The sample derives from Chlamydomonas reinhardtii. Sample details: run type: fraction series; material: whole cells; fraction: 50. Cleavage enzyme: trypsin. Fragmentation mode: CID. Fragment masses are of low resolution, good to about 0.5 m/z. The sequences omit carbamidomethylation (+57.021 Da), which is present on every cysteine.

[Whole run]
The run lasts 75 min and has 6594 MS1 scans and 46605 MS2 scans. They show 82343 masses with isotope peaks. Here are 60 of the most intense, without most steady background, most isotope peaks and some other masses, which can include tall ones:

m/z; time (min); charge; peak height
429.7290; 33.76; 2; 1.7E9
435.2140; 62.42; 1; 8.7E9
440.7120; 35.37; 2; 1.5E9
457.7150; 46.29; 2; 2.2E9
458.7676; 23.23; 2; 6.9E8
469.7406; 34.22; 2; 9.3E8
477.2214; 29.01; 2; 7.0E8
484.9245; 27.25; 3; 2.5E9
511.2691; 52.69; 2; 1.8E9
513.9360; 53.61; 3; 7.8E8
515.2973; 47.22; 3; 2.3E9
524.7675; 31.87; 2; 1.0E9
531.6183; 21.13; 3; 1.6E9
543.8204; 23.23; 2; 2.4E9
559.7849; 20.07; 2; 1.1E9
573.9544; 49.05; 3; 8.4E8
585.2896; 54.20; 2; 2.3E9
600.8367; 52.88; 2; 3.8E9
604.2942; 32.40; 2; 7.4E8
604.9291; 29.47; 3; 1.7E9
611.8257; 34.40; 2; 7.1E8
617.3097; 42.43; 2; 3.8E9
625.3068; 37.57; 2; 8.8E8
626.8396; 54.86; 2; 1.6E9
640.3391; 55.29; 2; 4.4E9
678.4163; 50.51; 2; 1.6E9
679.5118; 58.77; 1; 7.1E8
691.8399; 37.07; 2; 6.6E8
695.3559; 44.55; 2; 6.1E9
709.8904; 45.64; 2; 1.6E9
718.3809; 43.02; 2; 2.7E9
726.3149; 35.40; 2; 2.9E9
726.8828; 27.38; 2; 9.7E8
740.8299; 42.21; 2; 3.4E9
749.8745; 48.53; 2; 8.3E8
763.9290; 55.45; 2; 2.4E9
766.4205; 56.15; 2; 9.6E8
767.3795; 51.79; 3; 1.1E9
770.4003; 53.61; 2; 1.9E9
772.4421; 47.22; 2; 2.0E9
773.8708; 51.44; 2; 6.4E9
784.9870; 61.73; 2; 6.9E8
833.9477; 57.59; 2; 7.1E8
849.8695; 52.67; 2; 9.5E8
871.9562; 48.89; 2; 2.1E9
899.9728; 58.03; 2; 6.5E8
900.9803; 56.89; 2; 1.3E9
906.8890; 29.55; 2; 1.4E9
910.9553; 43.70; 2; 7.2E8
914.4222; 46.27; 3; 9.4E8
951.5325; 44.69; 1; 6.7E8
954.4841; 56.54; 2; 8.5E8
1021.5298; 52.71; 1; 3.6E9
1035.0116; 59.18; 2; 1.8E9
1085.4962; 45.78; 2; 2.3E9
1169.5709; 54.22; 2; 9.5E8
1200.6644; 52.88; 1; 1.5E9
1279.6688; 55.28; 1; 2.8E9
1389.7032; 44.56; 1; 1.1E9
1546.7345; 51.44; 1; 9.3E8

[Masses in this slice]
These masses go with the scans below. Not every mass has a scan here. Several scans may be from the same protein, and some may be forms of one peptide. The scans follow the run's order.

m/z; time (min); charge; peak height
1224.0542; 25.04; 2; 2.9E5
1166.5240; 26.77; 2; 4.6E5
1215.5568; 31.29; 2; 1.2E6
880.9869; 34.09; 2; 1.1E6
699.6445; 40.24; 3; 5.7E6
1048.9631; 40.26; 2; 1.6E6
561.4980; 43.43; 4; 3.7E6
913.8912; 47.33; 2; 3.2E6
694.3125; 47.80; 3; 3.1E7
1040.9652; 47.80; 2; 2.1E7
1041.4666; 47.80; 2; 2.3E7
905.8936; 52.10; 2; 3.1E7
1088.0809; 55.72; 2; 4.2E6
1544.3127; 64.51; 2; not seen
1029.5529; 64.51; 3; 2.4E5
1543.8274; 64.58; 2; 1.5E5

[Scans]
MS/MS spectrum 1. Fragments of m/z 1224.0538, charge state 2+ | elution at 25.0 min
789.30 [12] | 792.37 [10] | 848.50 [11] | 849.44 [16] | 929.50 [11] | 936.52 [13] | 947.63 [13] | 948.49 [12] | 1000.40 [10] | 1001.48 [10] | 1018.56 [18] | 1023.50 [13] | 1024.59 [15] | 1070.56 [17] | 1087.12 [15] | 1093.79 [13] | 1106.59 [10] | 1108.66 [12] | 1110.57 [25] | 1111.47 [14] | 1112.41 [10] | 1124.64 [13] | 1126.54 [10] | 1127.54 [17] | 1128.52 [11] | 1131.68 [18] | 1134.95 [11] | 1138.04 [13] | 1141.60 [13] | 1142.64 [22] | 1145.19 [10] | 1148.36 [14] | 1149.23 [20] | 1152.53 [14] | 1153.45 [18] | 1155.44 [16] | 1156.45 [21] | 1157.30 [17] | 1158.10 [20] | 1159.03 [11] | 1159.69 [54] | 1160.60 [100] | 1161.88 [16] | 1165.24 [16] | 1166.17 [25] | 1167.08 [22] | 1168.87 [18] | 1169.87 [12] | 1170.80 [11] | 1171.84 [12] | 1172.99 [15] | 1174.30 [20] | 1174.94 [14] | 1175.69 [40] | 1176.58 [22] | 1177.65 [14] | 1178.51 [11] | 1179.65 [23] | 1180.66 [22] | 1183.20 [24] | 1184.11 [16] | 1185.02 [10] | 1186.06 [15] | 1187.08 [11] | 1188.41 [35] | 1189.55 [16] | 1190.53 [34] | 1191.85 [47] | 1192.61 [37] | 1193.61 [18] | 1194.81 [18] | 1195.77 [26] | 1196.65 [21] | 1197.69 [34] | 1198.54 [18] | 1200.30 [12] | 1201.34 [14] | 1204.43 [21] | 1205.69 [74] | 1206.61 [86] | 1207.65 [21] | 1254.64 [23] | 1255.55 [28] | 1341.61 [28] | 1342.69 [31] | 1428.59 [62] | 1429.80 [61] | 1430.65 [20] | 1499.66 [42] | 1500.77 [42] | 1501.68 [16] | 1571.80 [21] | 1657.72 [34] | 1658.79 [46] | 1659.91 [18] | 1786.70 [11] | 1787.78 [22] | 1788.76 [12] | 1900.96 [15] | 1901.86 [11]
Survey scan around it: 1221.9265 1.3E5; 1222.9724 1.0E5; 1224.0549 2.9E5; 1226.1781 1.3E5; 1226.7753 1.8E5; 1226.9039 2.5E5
Proposed sequence: LM[+15.9949]SAQLESAASSGSSSSGGSGSGSAAAK via the M+1 peak - 99%
Explained peaks: y18 (1428.59) | y19 isotope (1500.77) | y19 (1499.66) | y15 (1197.69) | y21 (1657.72) | y17 (1341.61) | y14 (1110.57) | y16 (1254.64) | y15 isotope (1198.54) | b10 (1018.56) | y11 (849.44) | y14 isotope (1111.47) | y12 (936.52) | b9 (947.63) | y13 (1023.50) | b7 (789.30) | y22 (1786.70) | b9-H2O (929.50) | a8 (848.50) | y10 (792.37)

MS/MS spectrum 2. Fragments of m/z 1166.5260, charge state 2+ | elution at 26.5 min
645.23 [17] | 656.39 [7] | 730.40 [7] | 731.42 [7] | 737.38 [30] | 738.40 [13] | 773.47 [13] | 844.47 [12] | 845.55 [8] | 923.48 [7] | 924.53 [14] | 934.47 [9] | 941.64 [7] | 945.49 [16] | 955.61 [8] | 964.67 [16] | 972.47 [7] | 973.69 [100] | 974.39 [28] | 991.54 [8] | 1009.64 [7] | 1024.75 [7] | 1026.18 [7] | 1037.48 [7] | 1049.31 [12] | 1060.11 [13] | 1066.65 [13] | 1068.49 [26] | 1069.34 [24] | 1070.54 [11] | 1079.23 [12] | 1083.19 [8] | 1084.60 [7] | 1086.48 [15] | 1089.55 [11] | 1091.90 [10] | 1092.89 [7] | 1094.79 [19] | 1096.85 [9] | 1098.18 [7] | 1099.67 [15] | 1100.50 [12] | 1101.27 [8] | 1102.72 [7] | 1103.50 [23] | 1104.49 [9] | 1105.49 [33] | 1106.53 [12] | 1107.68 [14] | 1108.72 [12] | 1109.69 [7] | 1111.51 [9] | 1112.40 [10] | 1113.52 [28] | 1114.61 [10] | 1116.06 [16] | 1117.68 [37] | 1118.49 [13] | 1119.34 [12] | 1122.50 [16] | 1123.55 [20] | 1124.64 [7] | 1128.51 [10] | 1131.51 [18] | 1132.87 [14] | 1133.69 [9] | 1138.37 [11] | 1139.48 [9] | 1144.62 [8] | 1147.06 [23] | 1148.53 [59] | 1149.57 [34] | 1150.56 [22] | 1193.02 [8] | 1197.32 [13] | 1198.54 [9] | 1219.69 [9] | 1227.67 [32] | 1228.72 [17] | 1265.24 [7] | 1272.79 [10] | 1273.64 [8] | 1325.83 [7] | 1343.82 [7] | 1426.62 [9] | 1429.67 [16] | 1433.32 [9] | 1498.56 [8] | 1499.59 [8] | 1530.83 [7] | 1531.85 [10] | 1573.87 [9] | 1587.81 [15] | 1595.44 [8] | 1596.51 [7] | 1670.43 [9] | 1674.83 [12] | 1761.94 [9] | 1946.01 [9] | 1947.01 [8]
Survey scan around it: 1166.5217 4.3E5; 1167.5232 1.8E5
Proposed sequence: SGGGGAPSSSGTSDGGPATAQAAADAAR - 99%
Explained peaks: y22 2+ (973.69) | b14 (1105.49) | y14 (1227.67) | y12 (1113.52) | y26 2+ (1094.79) | y14 isotope (1228.72) | y7 (645.23) | y10 (945.49) | y16 (1429.67) | y18 (1587.81) | y8 (773.47) | y19 (1674.83) | y9 (844.47) | b14 isotope (1106.53) | y12 isotope (1114.61) | y22 (1946.01) | y20 (1761.94) | y22 isotope (1947.01) | y9 isotope (845.55) | y17 (1530.83) | y24 2+ (1037.48) | b13-H2O (972.47)

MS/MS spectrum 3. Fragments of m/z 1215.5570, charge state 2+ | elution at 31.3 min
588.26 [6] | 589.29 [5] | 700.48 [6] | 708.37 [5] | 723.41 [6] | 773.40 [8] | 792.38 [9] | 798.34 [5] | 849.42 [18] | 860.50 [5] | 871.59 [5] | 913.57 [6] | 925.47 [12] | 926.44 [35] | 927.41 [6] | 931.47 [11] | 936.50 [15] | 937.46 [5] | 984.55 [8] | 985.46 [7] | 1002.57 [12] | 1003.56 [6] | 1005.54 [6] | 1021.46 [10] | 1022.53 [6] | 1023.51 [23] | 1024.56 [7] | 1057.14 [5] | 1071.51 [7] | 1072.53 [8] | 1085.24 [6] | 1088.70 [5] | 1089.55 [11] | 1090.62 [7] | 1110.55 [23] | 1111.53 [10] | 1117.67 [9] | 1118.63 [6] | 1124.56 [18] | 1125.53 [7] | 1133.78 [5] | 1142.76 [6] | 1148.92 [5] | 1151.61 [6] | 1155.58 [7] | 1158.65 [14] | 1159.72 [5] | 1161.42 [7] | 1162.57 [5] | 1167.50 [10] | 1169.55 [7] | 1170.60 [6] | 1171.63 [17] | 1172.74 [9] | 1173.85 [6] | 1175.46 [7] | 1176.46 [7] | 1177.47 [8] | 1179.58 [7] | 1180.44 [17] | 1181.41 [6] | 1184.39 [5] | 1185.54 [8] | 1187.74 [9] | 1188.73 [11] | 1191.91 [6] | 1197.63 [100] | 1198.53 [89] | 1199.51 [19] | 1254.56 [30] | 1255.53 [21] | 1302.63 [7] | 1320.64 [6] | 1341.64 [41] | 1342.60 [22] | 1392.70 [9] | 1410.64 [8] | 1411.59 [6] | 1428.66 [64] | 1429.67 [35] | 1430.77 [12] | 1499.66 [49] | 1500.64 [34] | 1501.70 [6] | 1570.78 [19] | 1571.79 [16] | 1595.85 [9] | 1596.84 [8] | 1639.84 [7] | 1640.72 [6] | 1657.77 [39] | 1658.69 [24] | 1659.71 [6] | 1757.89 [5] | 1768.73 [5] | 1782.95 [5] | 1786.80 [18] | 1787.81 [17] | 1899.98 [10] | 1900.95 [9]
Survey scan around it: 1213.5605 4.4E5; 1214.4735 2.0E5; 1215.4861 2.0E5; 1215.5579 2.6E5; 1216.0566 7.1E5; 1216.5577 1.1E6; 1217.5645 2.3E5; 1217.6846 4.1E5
Proposed sequence: LMSAQLESAASSGSSSSGGSGSGSAAAK - 99%
Explained peaks: y15 (1197.63) | y15 isotope (1198.53) | y18 (1428.66) | y19 (1499.66) | y17 (1341.64) | y21 (1657.77) | y18 isotope (1429.67) | y19 isotope (1500.64) | y16 (1254.56) | y21 isotope (1658.69) | y13 (1023.51) | y14 (1110.55) | y17 isotope (1342.60) | y16 isotope (1255.53) | y20 (1570.78) | y22 (1786.80) | y11 (849.42) | y15-NH3 (1180.44) | y22 isotope (1787.81) | y20 isotope (1571.79) | y12 (936.50) | b12-H2O (1158.65) | b10 (1002.57) | b11 (1089.55) | b9 (931.47) | y23 (1899.98) | y14 isotope (1111.53) | y10 (792.38) | y23 isotope (1900.95) | b10-H2O (984.55) | y18-H2O (1410.64) | b11-NH3 (1072.53) | b7 (773.40) | b11-H2O (1071.51) | b11 isotope (1090.62) | y21-H2O (1639.84) | y13 isotope (1024.56) | b14-H2O (1302.63) | y15-H2O (1179.58) | y15-NH3 isotope (1181.41) | b9-H2O (913.57) | b10 isotope (1003.56) | b14 (1320.64) | b12-H2O isotope (1159.72) | y22-H2O (1768.73) | y12 isotope (937.46) | b8 (860.50) | b20 (1782.95)

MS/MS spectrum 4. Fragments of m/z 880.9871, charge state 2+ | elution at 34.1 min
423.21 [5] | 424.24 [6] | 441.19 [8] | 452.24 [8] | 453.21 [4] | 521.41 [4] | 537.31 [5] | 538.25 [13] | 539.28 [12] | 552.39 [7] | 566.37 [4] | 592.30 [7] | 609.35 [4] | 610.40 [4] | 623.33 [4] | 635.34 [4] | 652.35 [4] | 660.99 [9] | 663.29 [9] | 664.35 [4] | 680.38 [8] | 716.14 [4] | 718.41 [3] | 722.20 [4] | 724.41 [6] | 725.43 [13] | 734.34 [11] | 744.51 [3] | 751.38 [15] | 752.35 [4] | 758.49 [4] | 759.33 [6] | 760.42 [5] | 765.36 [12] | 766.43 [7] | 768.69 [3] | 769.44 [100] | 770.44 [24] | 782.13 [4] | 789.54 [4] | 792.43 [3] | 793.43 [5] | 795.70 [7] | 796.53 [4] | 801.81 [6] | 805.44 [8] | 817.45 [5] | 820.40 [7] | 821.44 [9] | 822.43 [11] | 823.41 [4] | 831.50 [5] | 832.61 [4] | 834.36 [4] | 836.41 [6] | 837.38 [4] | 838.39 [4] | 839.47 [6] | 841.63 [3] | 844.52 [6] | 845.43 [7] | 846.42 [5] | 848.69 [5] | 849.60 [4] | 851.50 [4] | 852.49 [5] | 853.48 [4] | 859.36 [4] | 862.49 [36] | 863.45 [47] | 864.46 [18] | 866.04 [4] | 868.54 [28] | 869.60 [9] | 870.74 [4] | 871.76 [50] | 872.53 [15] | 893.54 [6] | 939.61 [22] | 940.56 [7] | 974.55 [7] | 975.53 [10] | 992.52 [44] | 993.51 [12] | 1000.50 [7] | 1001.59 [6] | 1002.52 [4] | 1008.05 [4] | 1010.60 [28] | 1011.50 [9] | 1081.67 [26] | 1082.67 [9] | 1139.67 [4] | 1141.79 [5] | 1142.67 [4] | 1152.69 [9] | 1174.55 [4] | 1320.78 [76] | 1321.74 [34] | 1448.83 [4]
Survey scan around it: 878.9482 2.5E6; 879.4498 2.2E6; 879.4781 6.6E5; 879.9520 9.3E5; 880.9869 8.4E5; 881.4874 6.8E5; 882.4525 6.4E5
Proposed sequence: QALQPAAAAAVPSGPAAAAK - 99%
Explained peaks: y9 (769.44) | y16 (1320.78) | precursor-H2O 2+ (871.76) | b11 (992.52) | y16 isotope (1321.74) | y10 (868.54) | y12 (1010.60) | y13 (1081.67) | y9 isotope (770.44) | y11 (939.61) | b8 (751.38) | b5 (538.25) | b11 isotope (993.51) | b8-NH3 (734.34) | b9 (822.43) | b11-NH3 (975.53) | y10 isotope (869.60) | y12 isotope (1011.50) | b7-NH3 (663.29) | y16 2+ (660.99) | y14 (1152.69) | y13 isotope (1082.67) | b4 (441.19) | b7 (680.38) | b9-NH3 (805.44) | b6-NH3 (592.30) | b11-H2O (974.55) | y11 isotope (940.56) | b10 (893.54) | b4-NH3 (424.24) | b4-H2O (423.21) | b6 (609.35) | y10-NH3 (851.50) | b9 isotope (823.41) | y17 (1448.83) | b7-NH3 isotope (664.35)

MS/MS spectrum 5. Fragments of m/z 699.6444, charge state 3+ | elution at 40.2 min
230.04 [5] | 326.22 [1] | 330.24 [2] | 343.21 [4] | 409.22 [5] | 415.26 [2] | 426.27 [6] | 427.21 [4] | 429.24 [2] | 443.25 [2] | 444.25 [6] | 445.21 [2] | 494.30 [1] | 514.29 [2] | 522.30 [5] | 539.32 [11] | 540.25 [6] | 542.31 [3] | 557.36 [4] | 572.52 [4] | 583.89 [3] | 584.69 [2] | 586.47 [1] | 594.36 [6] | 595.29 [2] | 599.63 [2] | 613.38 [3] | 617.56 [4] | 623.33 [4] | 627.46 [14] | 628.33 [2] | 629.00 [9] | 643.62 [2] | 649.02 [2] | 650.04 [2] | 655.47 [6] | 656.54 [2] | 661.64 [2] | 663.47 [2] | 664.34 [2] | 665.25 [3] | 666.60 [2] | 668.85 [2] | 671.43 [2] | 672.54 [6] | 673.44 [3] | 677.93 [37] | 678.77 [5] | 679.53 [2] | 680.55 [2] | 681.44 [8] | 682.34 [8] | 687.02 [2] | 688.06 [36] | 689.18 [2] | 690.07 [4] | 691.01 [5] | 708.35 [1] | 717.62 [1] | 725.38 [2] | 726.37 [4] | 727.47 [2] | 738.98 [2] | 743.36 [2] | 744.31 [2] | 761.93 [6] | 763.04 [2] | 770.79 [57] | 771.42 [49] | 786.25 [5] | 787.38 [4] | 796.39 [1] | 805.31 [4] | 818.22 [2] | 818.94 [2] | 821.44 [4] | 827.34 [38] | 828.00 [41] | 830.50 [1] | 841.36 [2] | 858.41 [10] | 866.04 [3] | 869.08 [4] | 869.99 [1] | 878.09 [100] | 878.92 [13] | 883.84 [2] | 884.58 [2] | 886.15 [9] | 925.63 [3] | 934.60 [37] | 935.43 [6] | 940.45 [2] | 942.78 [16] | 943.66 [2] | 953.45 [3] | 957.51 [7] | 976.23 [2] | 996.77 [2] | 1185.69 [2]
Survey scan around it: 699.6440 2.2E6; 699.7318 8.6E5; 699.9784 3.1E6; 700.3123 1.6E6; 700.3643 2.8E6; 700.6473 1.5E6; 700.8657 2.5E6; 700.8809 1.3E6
Proposed sequence: DNLTLWTSEM[+15.9949]QDDDKNR - 99%
Explained peaks: y14 2+ (878.09) | y12 2+ (770.79) | y13 2+ (827.34) | y15 2+ (934.60) | y11 2+ (677.93) | y10 2+ (627.46) | b5-H2O (539.32) | b4-H2O (426.27) | b4 (444.25) | b2 (230.04) | b3 (343.21) | b5 (557.36) | y9 2+ (583.89) | b6-H2O (725.38) | b4 isotope (445.21)

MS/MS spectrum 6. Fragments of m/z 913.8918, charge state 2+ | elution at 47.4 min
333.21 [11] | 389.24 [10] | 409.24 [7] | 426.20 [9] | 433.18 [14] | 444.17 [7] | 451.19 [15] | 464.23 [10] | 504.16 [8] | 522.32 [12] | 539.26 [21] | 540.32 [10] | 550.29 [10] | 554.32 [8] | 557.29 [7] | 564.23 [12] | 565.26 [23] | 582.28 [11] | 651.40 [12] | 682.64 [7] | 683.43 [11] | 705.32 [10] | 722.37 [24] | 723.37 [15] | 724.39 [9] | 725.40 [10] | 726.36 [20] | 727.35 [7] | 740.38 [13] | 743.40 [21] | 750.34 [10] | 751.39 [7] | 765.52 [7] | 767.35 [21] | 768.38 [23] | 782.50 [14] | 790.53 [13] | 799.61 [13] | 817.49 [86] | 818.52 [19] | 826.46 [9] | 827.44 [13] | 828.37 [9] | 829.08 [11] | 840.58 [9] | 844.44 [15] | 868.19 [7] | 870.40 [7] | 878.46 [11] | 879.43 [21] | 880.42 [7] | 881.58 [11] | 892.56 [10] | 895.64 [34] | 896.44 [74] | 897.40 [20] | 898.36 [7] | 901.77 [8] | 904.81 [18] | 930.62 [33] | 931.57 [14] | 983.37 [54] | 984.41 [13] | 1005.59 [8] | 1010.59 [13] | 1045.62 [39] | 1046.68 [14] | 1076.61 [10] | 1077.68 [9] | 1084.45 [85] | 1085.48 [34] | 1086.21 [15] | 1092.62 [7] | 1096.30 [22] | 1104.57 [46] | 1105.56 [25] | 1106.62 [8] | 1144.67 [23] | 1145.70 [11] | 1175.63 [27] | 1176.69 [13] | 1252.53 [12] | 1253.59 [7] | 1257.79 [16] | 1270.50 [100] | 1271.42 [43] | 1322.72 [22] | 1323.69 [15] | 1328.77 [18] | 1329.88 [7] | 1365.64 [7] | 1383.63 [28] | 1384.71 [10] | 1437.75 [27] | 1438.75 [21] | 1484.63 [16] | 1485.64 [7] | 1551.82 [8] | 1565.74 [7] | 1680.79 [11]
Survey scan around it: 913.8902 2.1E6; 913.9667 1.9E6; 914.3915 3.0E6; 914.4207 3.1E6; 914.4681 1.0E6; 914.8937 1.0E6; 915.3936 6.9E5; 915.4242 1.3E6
Compared with scan 5, this peptide measures about 270.14 Da lighter. Recurring here: scan 5's b4 and b5. Moved by the same mass, divided by the ion's charge: that scan's y15 2+ to 799.61 (y13 2+ here).
Proposed sequence: DNLTLWTSEM[+15.9949]QDDDK - 99%
Explained peaks: y10 (1270.50) | y9 (1084.45) | y7 (896.44) | y8 (983.37) | y10 isotope (1271.42) | y9 isotope (1085.48) | y11 (1383.63) | b6 (743.40) | b5-H2O (539.26) | y6 (767.35) | y7 isotope (897.40) | b6-NH3 (726.36) | precursor-H2O 2+ (904.81) | y12 (1484.63) | b7 (844.44) | b7-NH3 (827.44) | y13 2+ (799.61) | y8 isotope (984.41) | y10-H2O (1252.53) | b14 (1680.79) | y11 isotope (1384.71) | b6-H2O (725.40) | y6-NH3 (750.34) | b4-H2O (426.20) | b7-NH3 isotope (828.37) | b7-H2O (826.46) | y11-H2O (1365.64) | b6-NH3 isotope (727.35) | b13 (1565.74) | b5 (557.29) | b4 (444.17) | y12 isotope (1485.64)

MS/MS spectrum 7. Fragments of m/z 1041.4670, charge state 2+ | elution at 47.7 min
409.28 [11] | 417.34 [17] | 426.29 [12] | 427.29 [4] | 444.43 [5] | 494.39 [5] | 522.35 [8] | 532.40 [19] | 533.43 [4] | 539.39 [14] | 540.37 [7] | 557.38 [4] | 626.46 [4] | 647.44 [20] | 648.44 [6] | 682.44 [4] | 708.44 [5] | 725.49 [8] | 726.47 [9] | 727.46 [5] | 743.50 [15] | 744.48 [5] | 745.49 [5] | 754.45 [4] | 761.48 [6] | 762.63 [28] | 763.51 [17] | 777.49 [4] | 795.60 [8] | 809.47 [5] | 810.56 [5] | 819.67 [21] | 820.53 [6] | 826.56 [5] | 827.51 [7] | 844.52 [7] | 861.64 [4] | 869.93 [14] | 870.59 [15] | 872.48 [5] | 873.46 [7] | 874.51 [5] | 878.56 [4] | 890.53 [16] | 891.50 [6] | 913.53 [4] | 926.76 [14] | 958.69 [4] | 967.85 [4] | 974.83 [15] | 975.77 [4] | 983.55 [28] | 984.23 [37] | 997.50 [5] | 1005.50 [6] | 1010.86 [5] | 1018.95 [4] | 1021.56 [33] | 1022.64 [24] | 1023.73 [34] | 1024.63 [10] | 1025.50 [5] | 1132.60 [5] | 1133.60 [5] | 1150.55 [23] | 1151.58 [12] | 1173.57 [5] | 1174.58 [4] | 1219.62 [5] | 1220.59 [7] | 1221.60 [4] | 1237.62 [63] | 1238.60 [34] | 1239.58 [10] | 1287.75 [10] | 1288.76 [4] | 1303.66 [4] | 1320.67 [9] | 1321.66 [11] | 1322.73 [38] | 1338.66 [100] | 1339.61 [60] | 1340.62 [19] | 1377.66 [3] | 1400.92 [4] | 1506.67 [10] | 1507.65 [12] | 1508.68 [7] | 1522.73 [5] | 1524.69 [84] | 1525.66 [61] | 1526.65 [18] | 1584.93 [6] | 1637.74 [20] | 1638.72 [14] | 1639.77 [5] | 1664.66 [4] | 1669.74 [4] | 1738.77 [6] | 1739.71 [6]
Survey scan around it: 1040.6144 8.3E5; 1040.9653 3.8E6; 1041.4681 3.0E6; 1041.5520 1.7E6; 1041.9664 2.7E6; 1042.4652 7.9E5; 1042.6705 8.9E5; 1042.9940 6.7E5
Proposed sequence: DNLTLWTSEMQDDDKNR via the M+1 peak - 99%
Explained peaks: y11 (1338.66) | y12 (1524.69) | y10 (1237.62) | y12 isotope (1525.66) | y11 isotope (1339.61) | y10 isotope (1238.60) | y8 (1021.56) | y6 or y12 2+ (762.63) | y16 2+ (983.55) | y8 isotope (1022.64) | y9 (1150.55) | y13 2+ (819.67) | y5 (647.44) | y13 (1637.74) | y4 (532.40) | y3 (417.34) | y7 (890.53) | b6 (743.50) | y14 2+ (869.93) | y13 isotope (1638.72) | y15 2+ (926.76) | b5-H2O (539.39) | y9 isotope (1151.58) | y12-NH3 (1507.65) | b4-H2O (426.29) | y11-NH3 (1321.66) | y12-H2O (1506.67) | y11-H2O (1320.67) | b6-NH3 (726.47) | b6-H2O (725.49) | y7-NH3 (873.46) | b7 (844.52) | b7-NH3 (827.51) | y12-NH3 isotope (1508.68) | y10-NH3 (1220.59) | y7 isotope (891.50) | y5 isotope (648.44) | b7-H2O (826.56) | y9-NH3 (1133.60) | y10-H2O (1219.62) | b4 (444.43) | y9-H2O (1132.60) | y7-H2O (872.48) | b10-H2O (1173.57) | y7-NH3 isotope (874.51) | b6-NH3 isotope (727.46) | b5 (557.38) | y4 isotope (533.43) | y10-NH3 isotope (1221.60) | b14 (1664.66) | b8-H2O (913.53)

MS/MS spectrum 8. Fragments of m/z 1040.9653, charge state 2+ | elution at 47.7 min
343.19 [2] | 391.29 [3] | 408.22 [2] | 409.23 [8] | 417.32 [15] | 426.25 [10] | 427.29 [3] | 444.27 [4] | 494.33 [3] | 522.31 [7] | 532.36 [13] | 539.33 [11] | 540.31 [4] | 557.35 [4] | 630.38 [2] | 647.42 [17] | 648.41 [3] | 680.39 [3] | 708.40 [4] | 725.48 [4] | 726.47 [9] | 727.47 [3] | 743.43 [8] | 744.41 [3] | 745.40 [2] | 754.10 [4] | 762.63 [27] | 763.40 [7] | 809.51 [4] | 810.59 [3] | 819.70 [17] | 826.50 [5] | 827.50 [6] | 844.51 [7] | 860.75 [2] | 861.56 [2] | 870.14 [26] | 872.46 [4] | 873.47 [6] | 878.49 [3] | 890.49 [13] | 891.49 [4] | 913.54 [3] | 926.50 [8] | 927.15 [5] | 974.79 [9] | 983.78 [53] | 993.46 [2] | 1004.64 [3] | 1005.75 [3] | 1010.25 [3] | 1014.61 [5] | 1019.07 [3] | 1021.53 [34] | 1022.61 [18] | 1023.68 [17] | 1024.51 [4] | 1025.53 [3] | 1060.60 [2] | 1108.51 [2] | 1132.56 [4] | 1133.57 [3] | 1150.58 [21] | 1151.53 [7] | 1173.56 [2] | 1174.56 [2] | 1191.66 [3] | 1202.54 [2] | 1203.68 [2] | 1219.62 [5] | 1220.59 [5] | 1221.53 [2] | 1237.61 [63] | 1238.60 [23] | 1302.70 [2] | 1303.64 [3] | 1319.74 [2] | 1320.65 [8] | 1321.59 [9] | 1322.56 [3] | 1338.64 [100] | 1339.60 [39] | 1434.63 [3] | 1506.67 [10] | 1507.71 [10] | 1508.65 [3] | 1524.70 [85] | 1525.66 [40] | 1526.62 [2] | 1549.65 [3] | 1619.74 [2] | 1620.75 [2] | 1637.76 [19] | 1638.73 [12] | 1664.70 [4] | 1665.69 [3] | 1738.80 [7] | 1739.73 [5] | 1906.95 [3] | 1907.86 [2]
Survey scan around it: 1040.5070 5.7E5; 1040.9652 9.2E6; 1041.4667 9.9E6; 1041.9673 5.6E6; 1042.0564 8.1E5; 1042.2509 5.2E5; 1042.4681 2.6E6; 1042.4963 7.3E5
Compared with scan 5, the neutral mass is about 16.00 Da lighter. The peaks in common include scan 5's b3, b4 and b5. Moved by the same mass, divided by the ion's charge: that scan's y13 2+ to 819.70, y14 2+ to 870.14, y15 2+ to 926.50.
Proposed sequence: DNLTLWTSEMQDDDKNR - 99%
Explained peaks: y11 (1338.64) | y12 (1524.70) | y10 (1237.61) | y16 2+ (983.78) | y12 isotope (1525.66) | y11 isotope (1339.60) | y8 (1021.53) | y14 2+ (870.14) | y10 isotope (1238.60) | y9 (1150.58) | y13 (1637.76) | y8 isotope (1022.61) | y5 (647.42) | y13 2+ (819.70) | y3 (417.32) | y7 (890.49) | y4 (532.36) | y13 isotope (1638.73) | b5-H2O (539.33) | y12-H2O (1506.67) | b4-H2O (426.25) | y16-H2O 2+ (974.79) | b6-NH3 (726.47) | y11-NH3 (1321.59) | y11-H2O (1320.65) | b6 (743.43) | y15 2+ (926.50) | y14 (1738.80) | b7 (844.51) | y9 isotope (1151.53) | b7-NH3 (827.50) | y7-NH3 (873.47) | y10-H2O (1219.62) | y14 isotope (1739.73) | b7-H2O (826.50) | y9-H2O (1132.56) | b4 (444.27) | y7 isotope (891.49) | y7-H2O (872.46) | b6-H2O (725.48) | b14 (1664.70) | b5 (557.35) | b12 (1434.63) | y5 isotope (648.41) | b13 (1549.65) | b10 (1191.66) | b8-H2O (913.54) | y11-NH3 isotope (1322.56) | b6-NH3 isotope (727.47) | b14 isotope (1665.69) | b16 (1906.95) | b10-NH3 (1174.56) | b3 (343.19) | b11 (1319.74) | y5-NH3 (630.38) | b9 (1060.60) | b11-NH3 (1302.70) | y13-H2O (1619.74) | b10-H2O (1173.56) | b16 isotope (1907.86)

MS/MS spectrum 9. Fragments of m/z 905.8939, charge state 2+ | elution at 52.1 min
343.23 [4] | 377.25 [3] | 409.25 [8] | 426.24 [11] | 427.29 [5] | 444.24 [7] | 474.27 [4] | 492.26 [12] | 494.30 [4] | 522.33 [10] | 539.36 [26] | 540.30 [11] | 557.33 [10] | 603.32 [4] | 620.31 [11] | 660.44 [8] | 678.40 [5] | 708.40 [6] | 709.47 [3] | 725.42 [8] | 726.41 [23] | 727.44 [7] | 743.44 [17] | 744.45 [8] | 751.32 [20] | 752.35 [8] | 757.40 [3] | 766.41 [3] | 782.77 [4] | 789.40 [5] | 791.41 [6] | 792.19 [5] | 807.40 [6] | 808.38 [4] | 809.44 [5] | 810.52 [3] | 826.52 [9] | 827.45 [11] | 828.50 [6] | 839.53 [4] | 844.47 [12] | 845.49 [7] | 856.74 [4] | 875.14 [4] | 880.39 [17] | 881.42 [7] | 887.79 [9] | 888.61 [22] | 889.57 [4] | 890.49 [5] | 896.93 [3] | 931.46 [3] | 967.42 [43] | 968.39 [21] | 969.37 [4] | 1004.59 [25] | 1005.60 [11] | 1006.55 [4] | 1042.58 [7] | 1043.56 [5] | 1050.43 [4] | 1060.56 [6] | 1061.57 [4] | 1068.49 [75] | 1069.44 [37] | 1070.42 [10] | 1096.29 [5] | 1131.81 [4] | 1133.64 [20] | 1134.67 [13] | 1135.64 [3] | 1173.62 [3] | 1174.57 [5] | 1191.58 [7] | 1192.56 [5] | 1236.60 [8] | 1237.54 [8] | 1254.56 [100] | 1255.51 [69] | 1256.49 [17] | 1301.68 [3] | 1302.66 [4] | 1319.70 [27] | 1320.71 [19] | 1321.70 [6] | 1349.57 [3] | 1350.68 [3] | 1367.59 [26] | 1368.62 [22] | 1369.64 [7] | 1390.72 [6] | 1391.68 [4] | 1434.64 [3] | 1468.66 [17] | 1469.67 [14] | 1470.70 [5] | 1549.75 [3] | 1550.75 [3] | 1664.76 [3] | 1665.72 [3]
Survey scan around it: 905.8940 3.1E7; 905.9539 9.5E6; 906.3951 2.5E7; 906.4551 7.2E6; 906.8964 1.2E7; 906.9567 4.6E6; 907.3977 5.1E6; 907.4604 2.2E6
Relative to scan 6, this peptide measures about 16.00 Da lighter. Recurring here: scan 6's b4, b5, b6 and b7. Moved by the same mass: scan 6's b13 to 1549.75, b14 to 1664.76, y6 to 751.32, y7 to 880.39, y8 to 967.42.
Proposed sequence: DNLTLWTSEMQDDDK - 99%
Explained peaks: y10 (1254.56) | y9 (1068.49) | y10 isotope (1255.51) | y8 (967.42) | y9 isotope (1069.44) | b11 (1319.70) | y11 (1367.59) | b5-H2O (539.36) | b6-NH3 (726.41) | y11 isotope (1368.62) | y8 isotope (968.39) | y6 (751.32) | b11 isotope (1320.71) | y7 (880.39) | b6 (743.44) | y12 (1468.66) | y12 isotope (1469.67) | y4 (492.26) | b7 (844.47) | y5 (620.31) | b7-NH3 (827.45) | b4-H2O (426.24) | b5 (557.33) | b7-H2O (826.52) | b6-H2O (725.42) | y10-NH3 (1237.54) | y10-H2O (1236.60) | b6 isotope (744.45) | y6 isotope (752.35) | y7 isotope (881.42) | b4 (444.24) | b7 isotope (845.49) | b6-NH3 isotope (727.44) | b9-H2O (1042.58) | b10 (1191.58) | b9 (1060.56) | b7-NH3 isotope (828.50) | y13 2+ (791.41) | b10-NH3 (1174.57) | b10 isotope (1192.56) | y9-H2O (1050.43) | y5-NH3 (603.32) | y4-H2O (474.27) | b11-NH3 (1302.66) | b9 isotope (1061.57) | b3 (343.23) | b12 (1434.64) | b13 (1549.75) | b13 isotope (1550.75) | b14 isotope (1665.72) | b11-H2O (1301.68) | b14 (1664.76) | precursor-H2O 2+ (896.93) | y11-H2O (1349.57) | b10-H2O (1173.62) | y3 (377.25) | b8 (931.46)

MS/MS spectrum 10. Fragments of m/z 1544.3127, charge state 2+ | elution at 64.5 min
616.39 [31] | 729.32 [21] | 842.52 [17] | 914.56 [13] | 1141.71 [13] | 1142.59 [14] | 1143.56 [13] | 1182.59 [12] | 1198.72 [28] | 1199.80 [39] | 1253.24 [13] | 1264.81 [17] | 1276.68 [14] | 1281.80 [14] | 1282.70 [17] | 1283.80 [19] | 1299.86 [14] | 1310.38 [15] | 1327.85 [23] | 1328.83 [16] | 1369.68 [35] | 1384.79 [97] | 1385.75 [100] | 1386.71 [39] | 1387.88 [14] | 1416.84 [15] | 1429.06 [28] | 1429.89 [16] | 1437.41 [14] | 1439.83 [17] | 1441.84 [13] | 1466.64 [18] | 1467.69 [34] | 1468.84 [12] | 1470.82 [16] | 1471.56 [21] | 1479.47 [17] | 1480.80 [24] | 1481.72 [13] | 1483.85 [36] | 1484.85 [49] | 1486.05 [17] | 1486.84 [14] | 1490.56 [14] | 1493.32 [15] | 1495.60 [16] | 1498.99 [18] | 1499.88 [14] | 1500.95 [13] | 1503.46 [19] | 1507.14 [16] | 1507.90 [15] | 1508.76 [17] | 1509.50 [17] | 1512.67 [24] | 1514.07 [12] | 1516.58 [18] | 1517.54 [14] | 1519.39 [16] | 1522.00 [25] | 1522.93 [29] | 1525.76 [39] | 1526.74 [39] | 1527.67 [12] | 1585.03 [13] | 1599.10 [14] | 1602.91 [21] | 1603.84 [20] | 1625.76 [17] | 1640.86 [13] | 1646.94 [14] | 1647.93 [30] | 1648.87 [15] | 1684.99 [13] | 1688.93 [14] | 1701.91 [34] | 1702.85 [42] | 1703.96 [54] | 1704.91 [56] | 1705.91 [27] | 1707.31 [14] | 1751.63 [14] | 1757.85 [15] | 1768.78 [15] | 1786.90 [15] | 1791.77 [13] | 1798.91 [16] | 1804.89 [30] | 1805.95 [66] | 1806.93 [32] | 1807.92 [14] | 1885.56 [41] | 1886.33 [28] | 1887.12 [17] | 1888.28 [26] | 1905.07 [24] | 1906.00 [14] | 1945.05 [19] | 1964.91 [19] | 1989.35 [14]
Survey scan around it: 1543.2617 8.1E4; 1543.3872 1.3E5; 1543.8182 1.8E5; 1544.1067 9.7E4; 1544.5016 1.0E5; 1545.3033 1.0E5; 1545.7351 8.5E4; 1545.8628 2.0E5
Proposed sequence: AAALTAAAAVEELVTGYVGEGDLALIEAQ[+0.9840]LR via the M+1 peak - 85%; or other - 15%
Explained peaks: y13 (1385.75) | y17 (1805.95) | y16 (1704.91) | y14 (1484.85) | b18 isotope (1702.85) | y13 isotope (1386.71) | y11 (1199.80) | b18 (1701.91) | y17 isotope (1806.93) | y15 (1647.93) | y16 isotope (1705.91) | y18 (1905.07) | b17 (1602.91) | b17 isotope (1603.84) | b21 (1945.05) | y14 isotope (1486.05) | b16 (1439.83) | y15 isotope (1648.87) | b14 (1281.80) | y18 isotope (1906.00) | y10 (1142.59) | y28 2+ (1437.41) | y8 (914.56) | b13 (1182.59)

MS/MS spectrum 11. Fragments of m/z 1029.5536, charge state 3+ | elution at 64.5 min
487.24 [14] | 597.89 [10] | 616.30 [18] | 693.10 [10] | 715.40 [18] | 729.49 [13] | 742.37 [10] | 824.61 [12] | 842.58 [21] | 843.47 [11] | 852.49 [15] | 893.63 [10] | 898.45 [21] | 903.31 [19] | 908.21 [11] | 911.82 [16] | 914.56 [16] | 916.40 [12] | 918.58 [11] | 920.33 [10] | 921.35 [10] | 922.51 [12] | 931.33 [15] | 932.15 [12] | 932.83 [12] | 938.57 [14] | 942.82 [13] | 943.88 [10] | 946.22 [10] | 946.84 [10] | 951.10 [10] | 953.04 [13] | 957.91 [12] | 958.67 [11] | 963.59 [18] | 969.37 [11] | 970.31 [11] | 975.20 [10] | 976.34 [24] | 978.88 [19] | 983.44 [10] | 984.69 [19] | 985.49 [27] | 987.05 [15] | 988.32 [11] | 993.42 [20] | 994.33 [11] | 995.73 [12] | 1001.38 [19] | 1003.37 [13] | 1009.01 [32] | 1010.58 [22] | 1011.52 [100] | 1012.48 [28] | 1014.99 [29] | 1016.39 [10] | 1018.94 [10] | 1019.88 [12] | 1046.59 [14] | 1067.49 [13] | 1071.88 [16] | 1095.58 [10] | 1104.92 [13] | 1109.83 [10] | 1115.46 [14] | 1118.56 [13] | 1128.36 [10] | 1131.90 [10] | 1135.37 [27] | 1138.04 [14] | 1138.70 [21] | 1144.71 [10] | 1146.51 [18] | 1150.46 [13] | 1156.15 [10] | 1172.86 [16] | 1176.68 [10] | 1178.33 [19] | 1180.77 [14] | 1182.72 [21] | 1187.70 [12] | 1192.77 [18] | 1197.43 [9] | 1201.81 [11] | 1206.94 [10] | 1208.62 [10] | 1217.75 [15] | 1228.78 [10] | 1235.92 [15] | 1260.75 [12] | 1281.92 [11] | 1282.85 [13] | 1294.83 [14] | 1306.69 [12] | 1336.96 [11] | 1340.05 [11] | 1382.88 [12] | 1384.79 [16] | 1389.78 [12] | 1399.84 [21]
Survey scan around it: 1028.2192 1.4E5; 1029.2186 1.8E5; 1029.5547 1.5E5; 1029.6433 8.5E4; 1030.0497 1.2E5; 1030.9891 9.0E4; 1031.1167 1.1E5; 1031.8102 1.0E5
Proposed sequence: AAALTAAAAVEELVTGYVGEGDLALIEAQLR via the M+1 peak - 90%
Explained peaks: y19 2+ (1009.01) | y7 (842.58) | b13 (1182.72) | b29 2+ (1399.84) | y17 2+ (903.31) | y5 (616.30) | y13 (1384.79) | b26 2+ (1235.92) | y16 2+ (852.49) | y4 (487.24) | y6 (729.49) | y22 2+ (1187.70) | b15 (1382.88) | y7 isotope (843.47)

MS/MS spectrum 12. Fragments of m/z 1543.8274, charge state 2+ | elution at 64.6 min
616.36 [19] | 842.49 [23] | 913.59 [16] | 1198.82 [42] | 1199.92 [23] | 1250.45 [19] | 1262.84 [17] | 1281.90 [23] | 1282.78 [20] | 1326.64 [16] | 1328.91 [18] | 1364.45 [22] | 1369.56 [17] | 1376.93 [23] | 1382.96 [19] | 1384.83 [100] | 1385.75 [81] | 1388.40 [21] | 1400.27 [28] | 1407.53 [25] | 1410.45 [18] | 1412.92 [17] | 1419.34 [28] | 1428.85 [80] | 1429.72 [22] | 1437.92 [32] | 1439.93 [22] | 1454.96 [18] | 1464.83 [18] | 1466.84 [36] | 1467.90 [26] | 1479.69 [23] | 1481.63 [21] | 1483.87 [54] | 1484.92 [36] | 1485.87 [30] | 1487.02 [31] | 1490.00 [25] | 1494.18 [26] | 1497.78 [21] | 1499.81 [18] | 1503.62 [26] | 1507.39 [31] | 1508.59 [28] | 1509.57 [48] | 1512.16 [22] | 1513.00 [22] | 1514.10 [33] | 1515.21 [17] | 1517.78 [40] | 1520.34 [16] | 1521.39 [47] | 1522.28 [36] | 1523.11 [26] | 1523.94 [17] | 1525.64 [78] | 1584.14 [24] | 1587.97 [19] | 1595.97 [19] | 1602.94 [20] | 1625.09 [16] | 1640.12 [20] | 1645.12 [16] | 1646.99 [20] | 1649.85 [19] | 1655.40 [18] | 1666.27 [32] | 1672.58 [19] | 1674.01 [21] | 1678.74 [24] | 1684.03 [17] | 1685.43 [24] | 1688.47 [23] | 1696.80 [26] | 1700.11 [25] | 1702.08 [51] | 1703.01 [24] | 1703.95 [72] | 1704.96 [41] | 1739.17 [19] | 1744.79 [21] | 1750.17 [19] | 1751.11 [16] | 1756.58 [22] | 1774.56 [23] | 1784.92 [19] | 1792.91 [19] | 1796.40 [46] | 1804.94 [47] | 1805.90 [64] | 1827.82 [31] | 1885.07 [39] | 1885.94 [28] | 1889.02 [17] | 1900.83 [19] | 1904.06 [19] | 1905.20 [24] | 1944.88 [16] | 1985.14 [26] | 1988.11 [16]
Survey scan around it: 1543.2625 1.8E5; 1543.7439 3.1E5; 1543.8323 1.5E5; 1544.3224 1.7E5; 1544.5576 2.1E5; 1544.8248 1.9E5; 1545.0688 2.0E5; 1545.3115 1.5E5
Proposed sequence: AAALTAAAAVEELVTGYVGEGDLALIEAQLR via the M+1 peak - 90%
Explained peaks: y13 (1384.83) | y13 isotope (1385.75) | y16 (1703.95) | y17 isotope (1805.90) | y14 (1483.87) | b18 (1702.08) | y17 (1804.94) | y11 (1198.82) | y16 isotope (1704.96) | y14 isotope (1484.92) | y14-NH3 (1466.84) | y14-NH3 isotope (1467.90) | b18 isotope (1703.01) | y18 isotope (1905.20) | y7 (842.49) | b14 (1281.90) | y11 isotope (1199.92) | b16 (1439.93) | a18 (1674.01) | y15 (1646.99) | b14 isotope (1282.78) | b17 (1602.94) | y5 (616.36) | b15 (1382.96) | y18 (1904.06) | b18-H2O (1684.03) | y8 (913.59)

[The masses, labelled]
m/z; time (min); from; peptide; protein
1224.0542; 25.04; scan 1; LM[+15.9949]SAQLESAASSGSSSSGGSGSGSAAAK via the M+1 peak; Cytochrome P450 (A0A2K3DI95)
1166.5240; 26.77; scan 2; SGGGGAPSSSGTSDGGPATAQAAADAAR; Cytochrome P450 (A0A2K3DI95)
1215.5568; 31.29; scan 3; LMSAQLESAASSGSSSSGGSGSGSAAAK; Cytochrome P450 (A0A2K3DI95)
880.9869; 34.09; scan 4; QALQPAAAAAVPSGPAAAAK; Cytochrome P450 (A0A2K3DI95)
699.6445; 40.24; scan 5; DNLTLWTSEM[+15.9949]QDDDKNR; erb14
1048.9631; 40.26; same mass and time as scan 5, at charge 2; DNLTLWTSEM[+15.9949]QDDDKNR; erb14
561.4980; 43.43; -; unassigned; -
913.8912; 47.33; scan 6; DNLTLWTSEM[+15.9949]QDDDK; erb14
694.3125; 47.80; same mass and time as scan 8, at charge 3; DNLTLWTSEMQDDDKNR; erb14
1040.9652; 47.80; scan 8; DNLTLWTSEMQDDDKNR; erb14
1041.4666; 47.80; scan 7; DNLTLWTSEMQDDDKNR via the M+1 peak; erb14
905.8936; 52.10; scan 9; DNLTLWTSEMQDDDK; erb14
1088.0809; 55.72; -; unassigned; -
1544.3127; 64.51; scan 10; AAALTAAAAVEELVTGYVGEGDLALIEAQ[+0.9840]LR via the M+1 peak; Cytochrome P450 (A0A2K3DI95)
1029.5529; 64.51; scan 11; AAALTAAAAVEELVTGYVGEGDLALIEAQLR via the M+1 peak; Cytochrome P450 (A0A2K3DI95)
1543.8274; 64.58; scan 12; AAALTAAAAVEELVTGYVGEGDLALIEAQLR via the M+1 peak; Cytochrome P450 (A0A2K3DI95)

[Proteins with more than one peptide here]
- Scans 1, 2, 3, 4, 10, 11 and 12: 4 peptides of Cytochrome P450 (CHLRE_08g384000v5, A0A2K3DI95). These scans cover residues 458-485, 738-768, 881-900 and 1422-1449 of its 1869 residues.
- Scans 5, 6, 7, 8 and 9: 2 peptides of 14-3-3-like protein (erb14, Q7X7A7). These scans cover residues 230-246 of its 247 residues.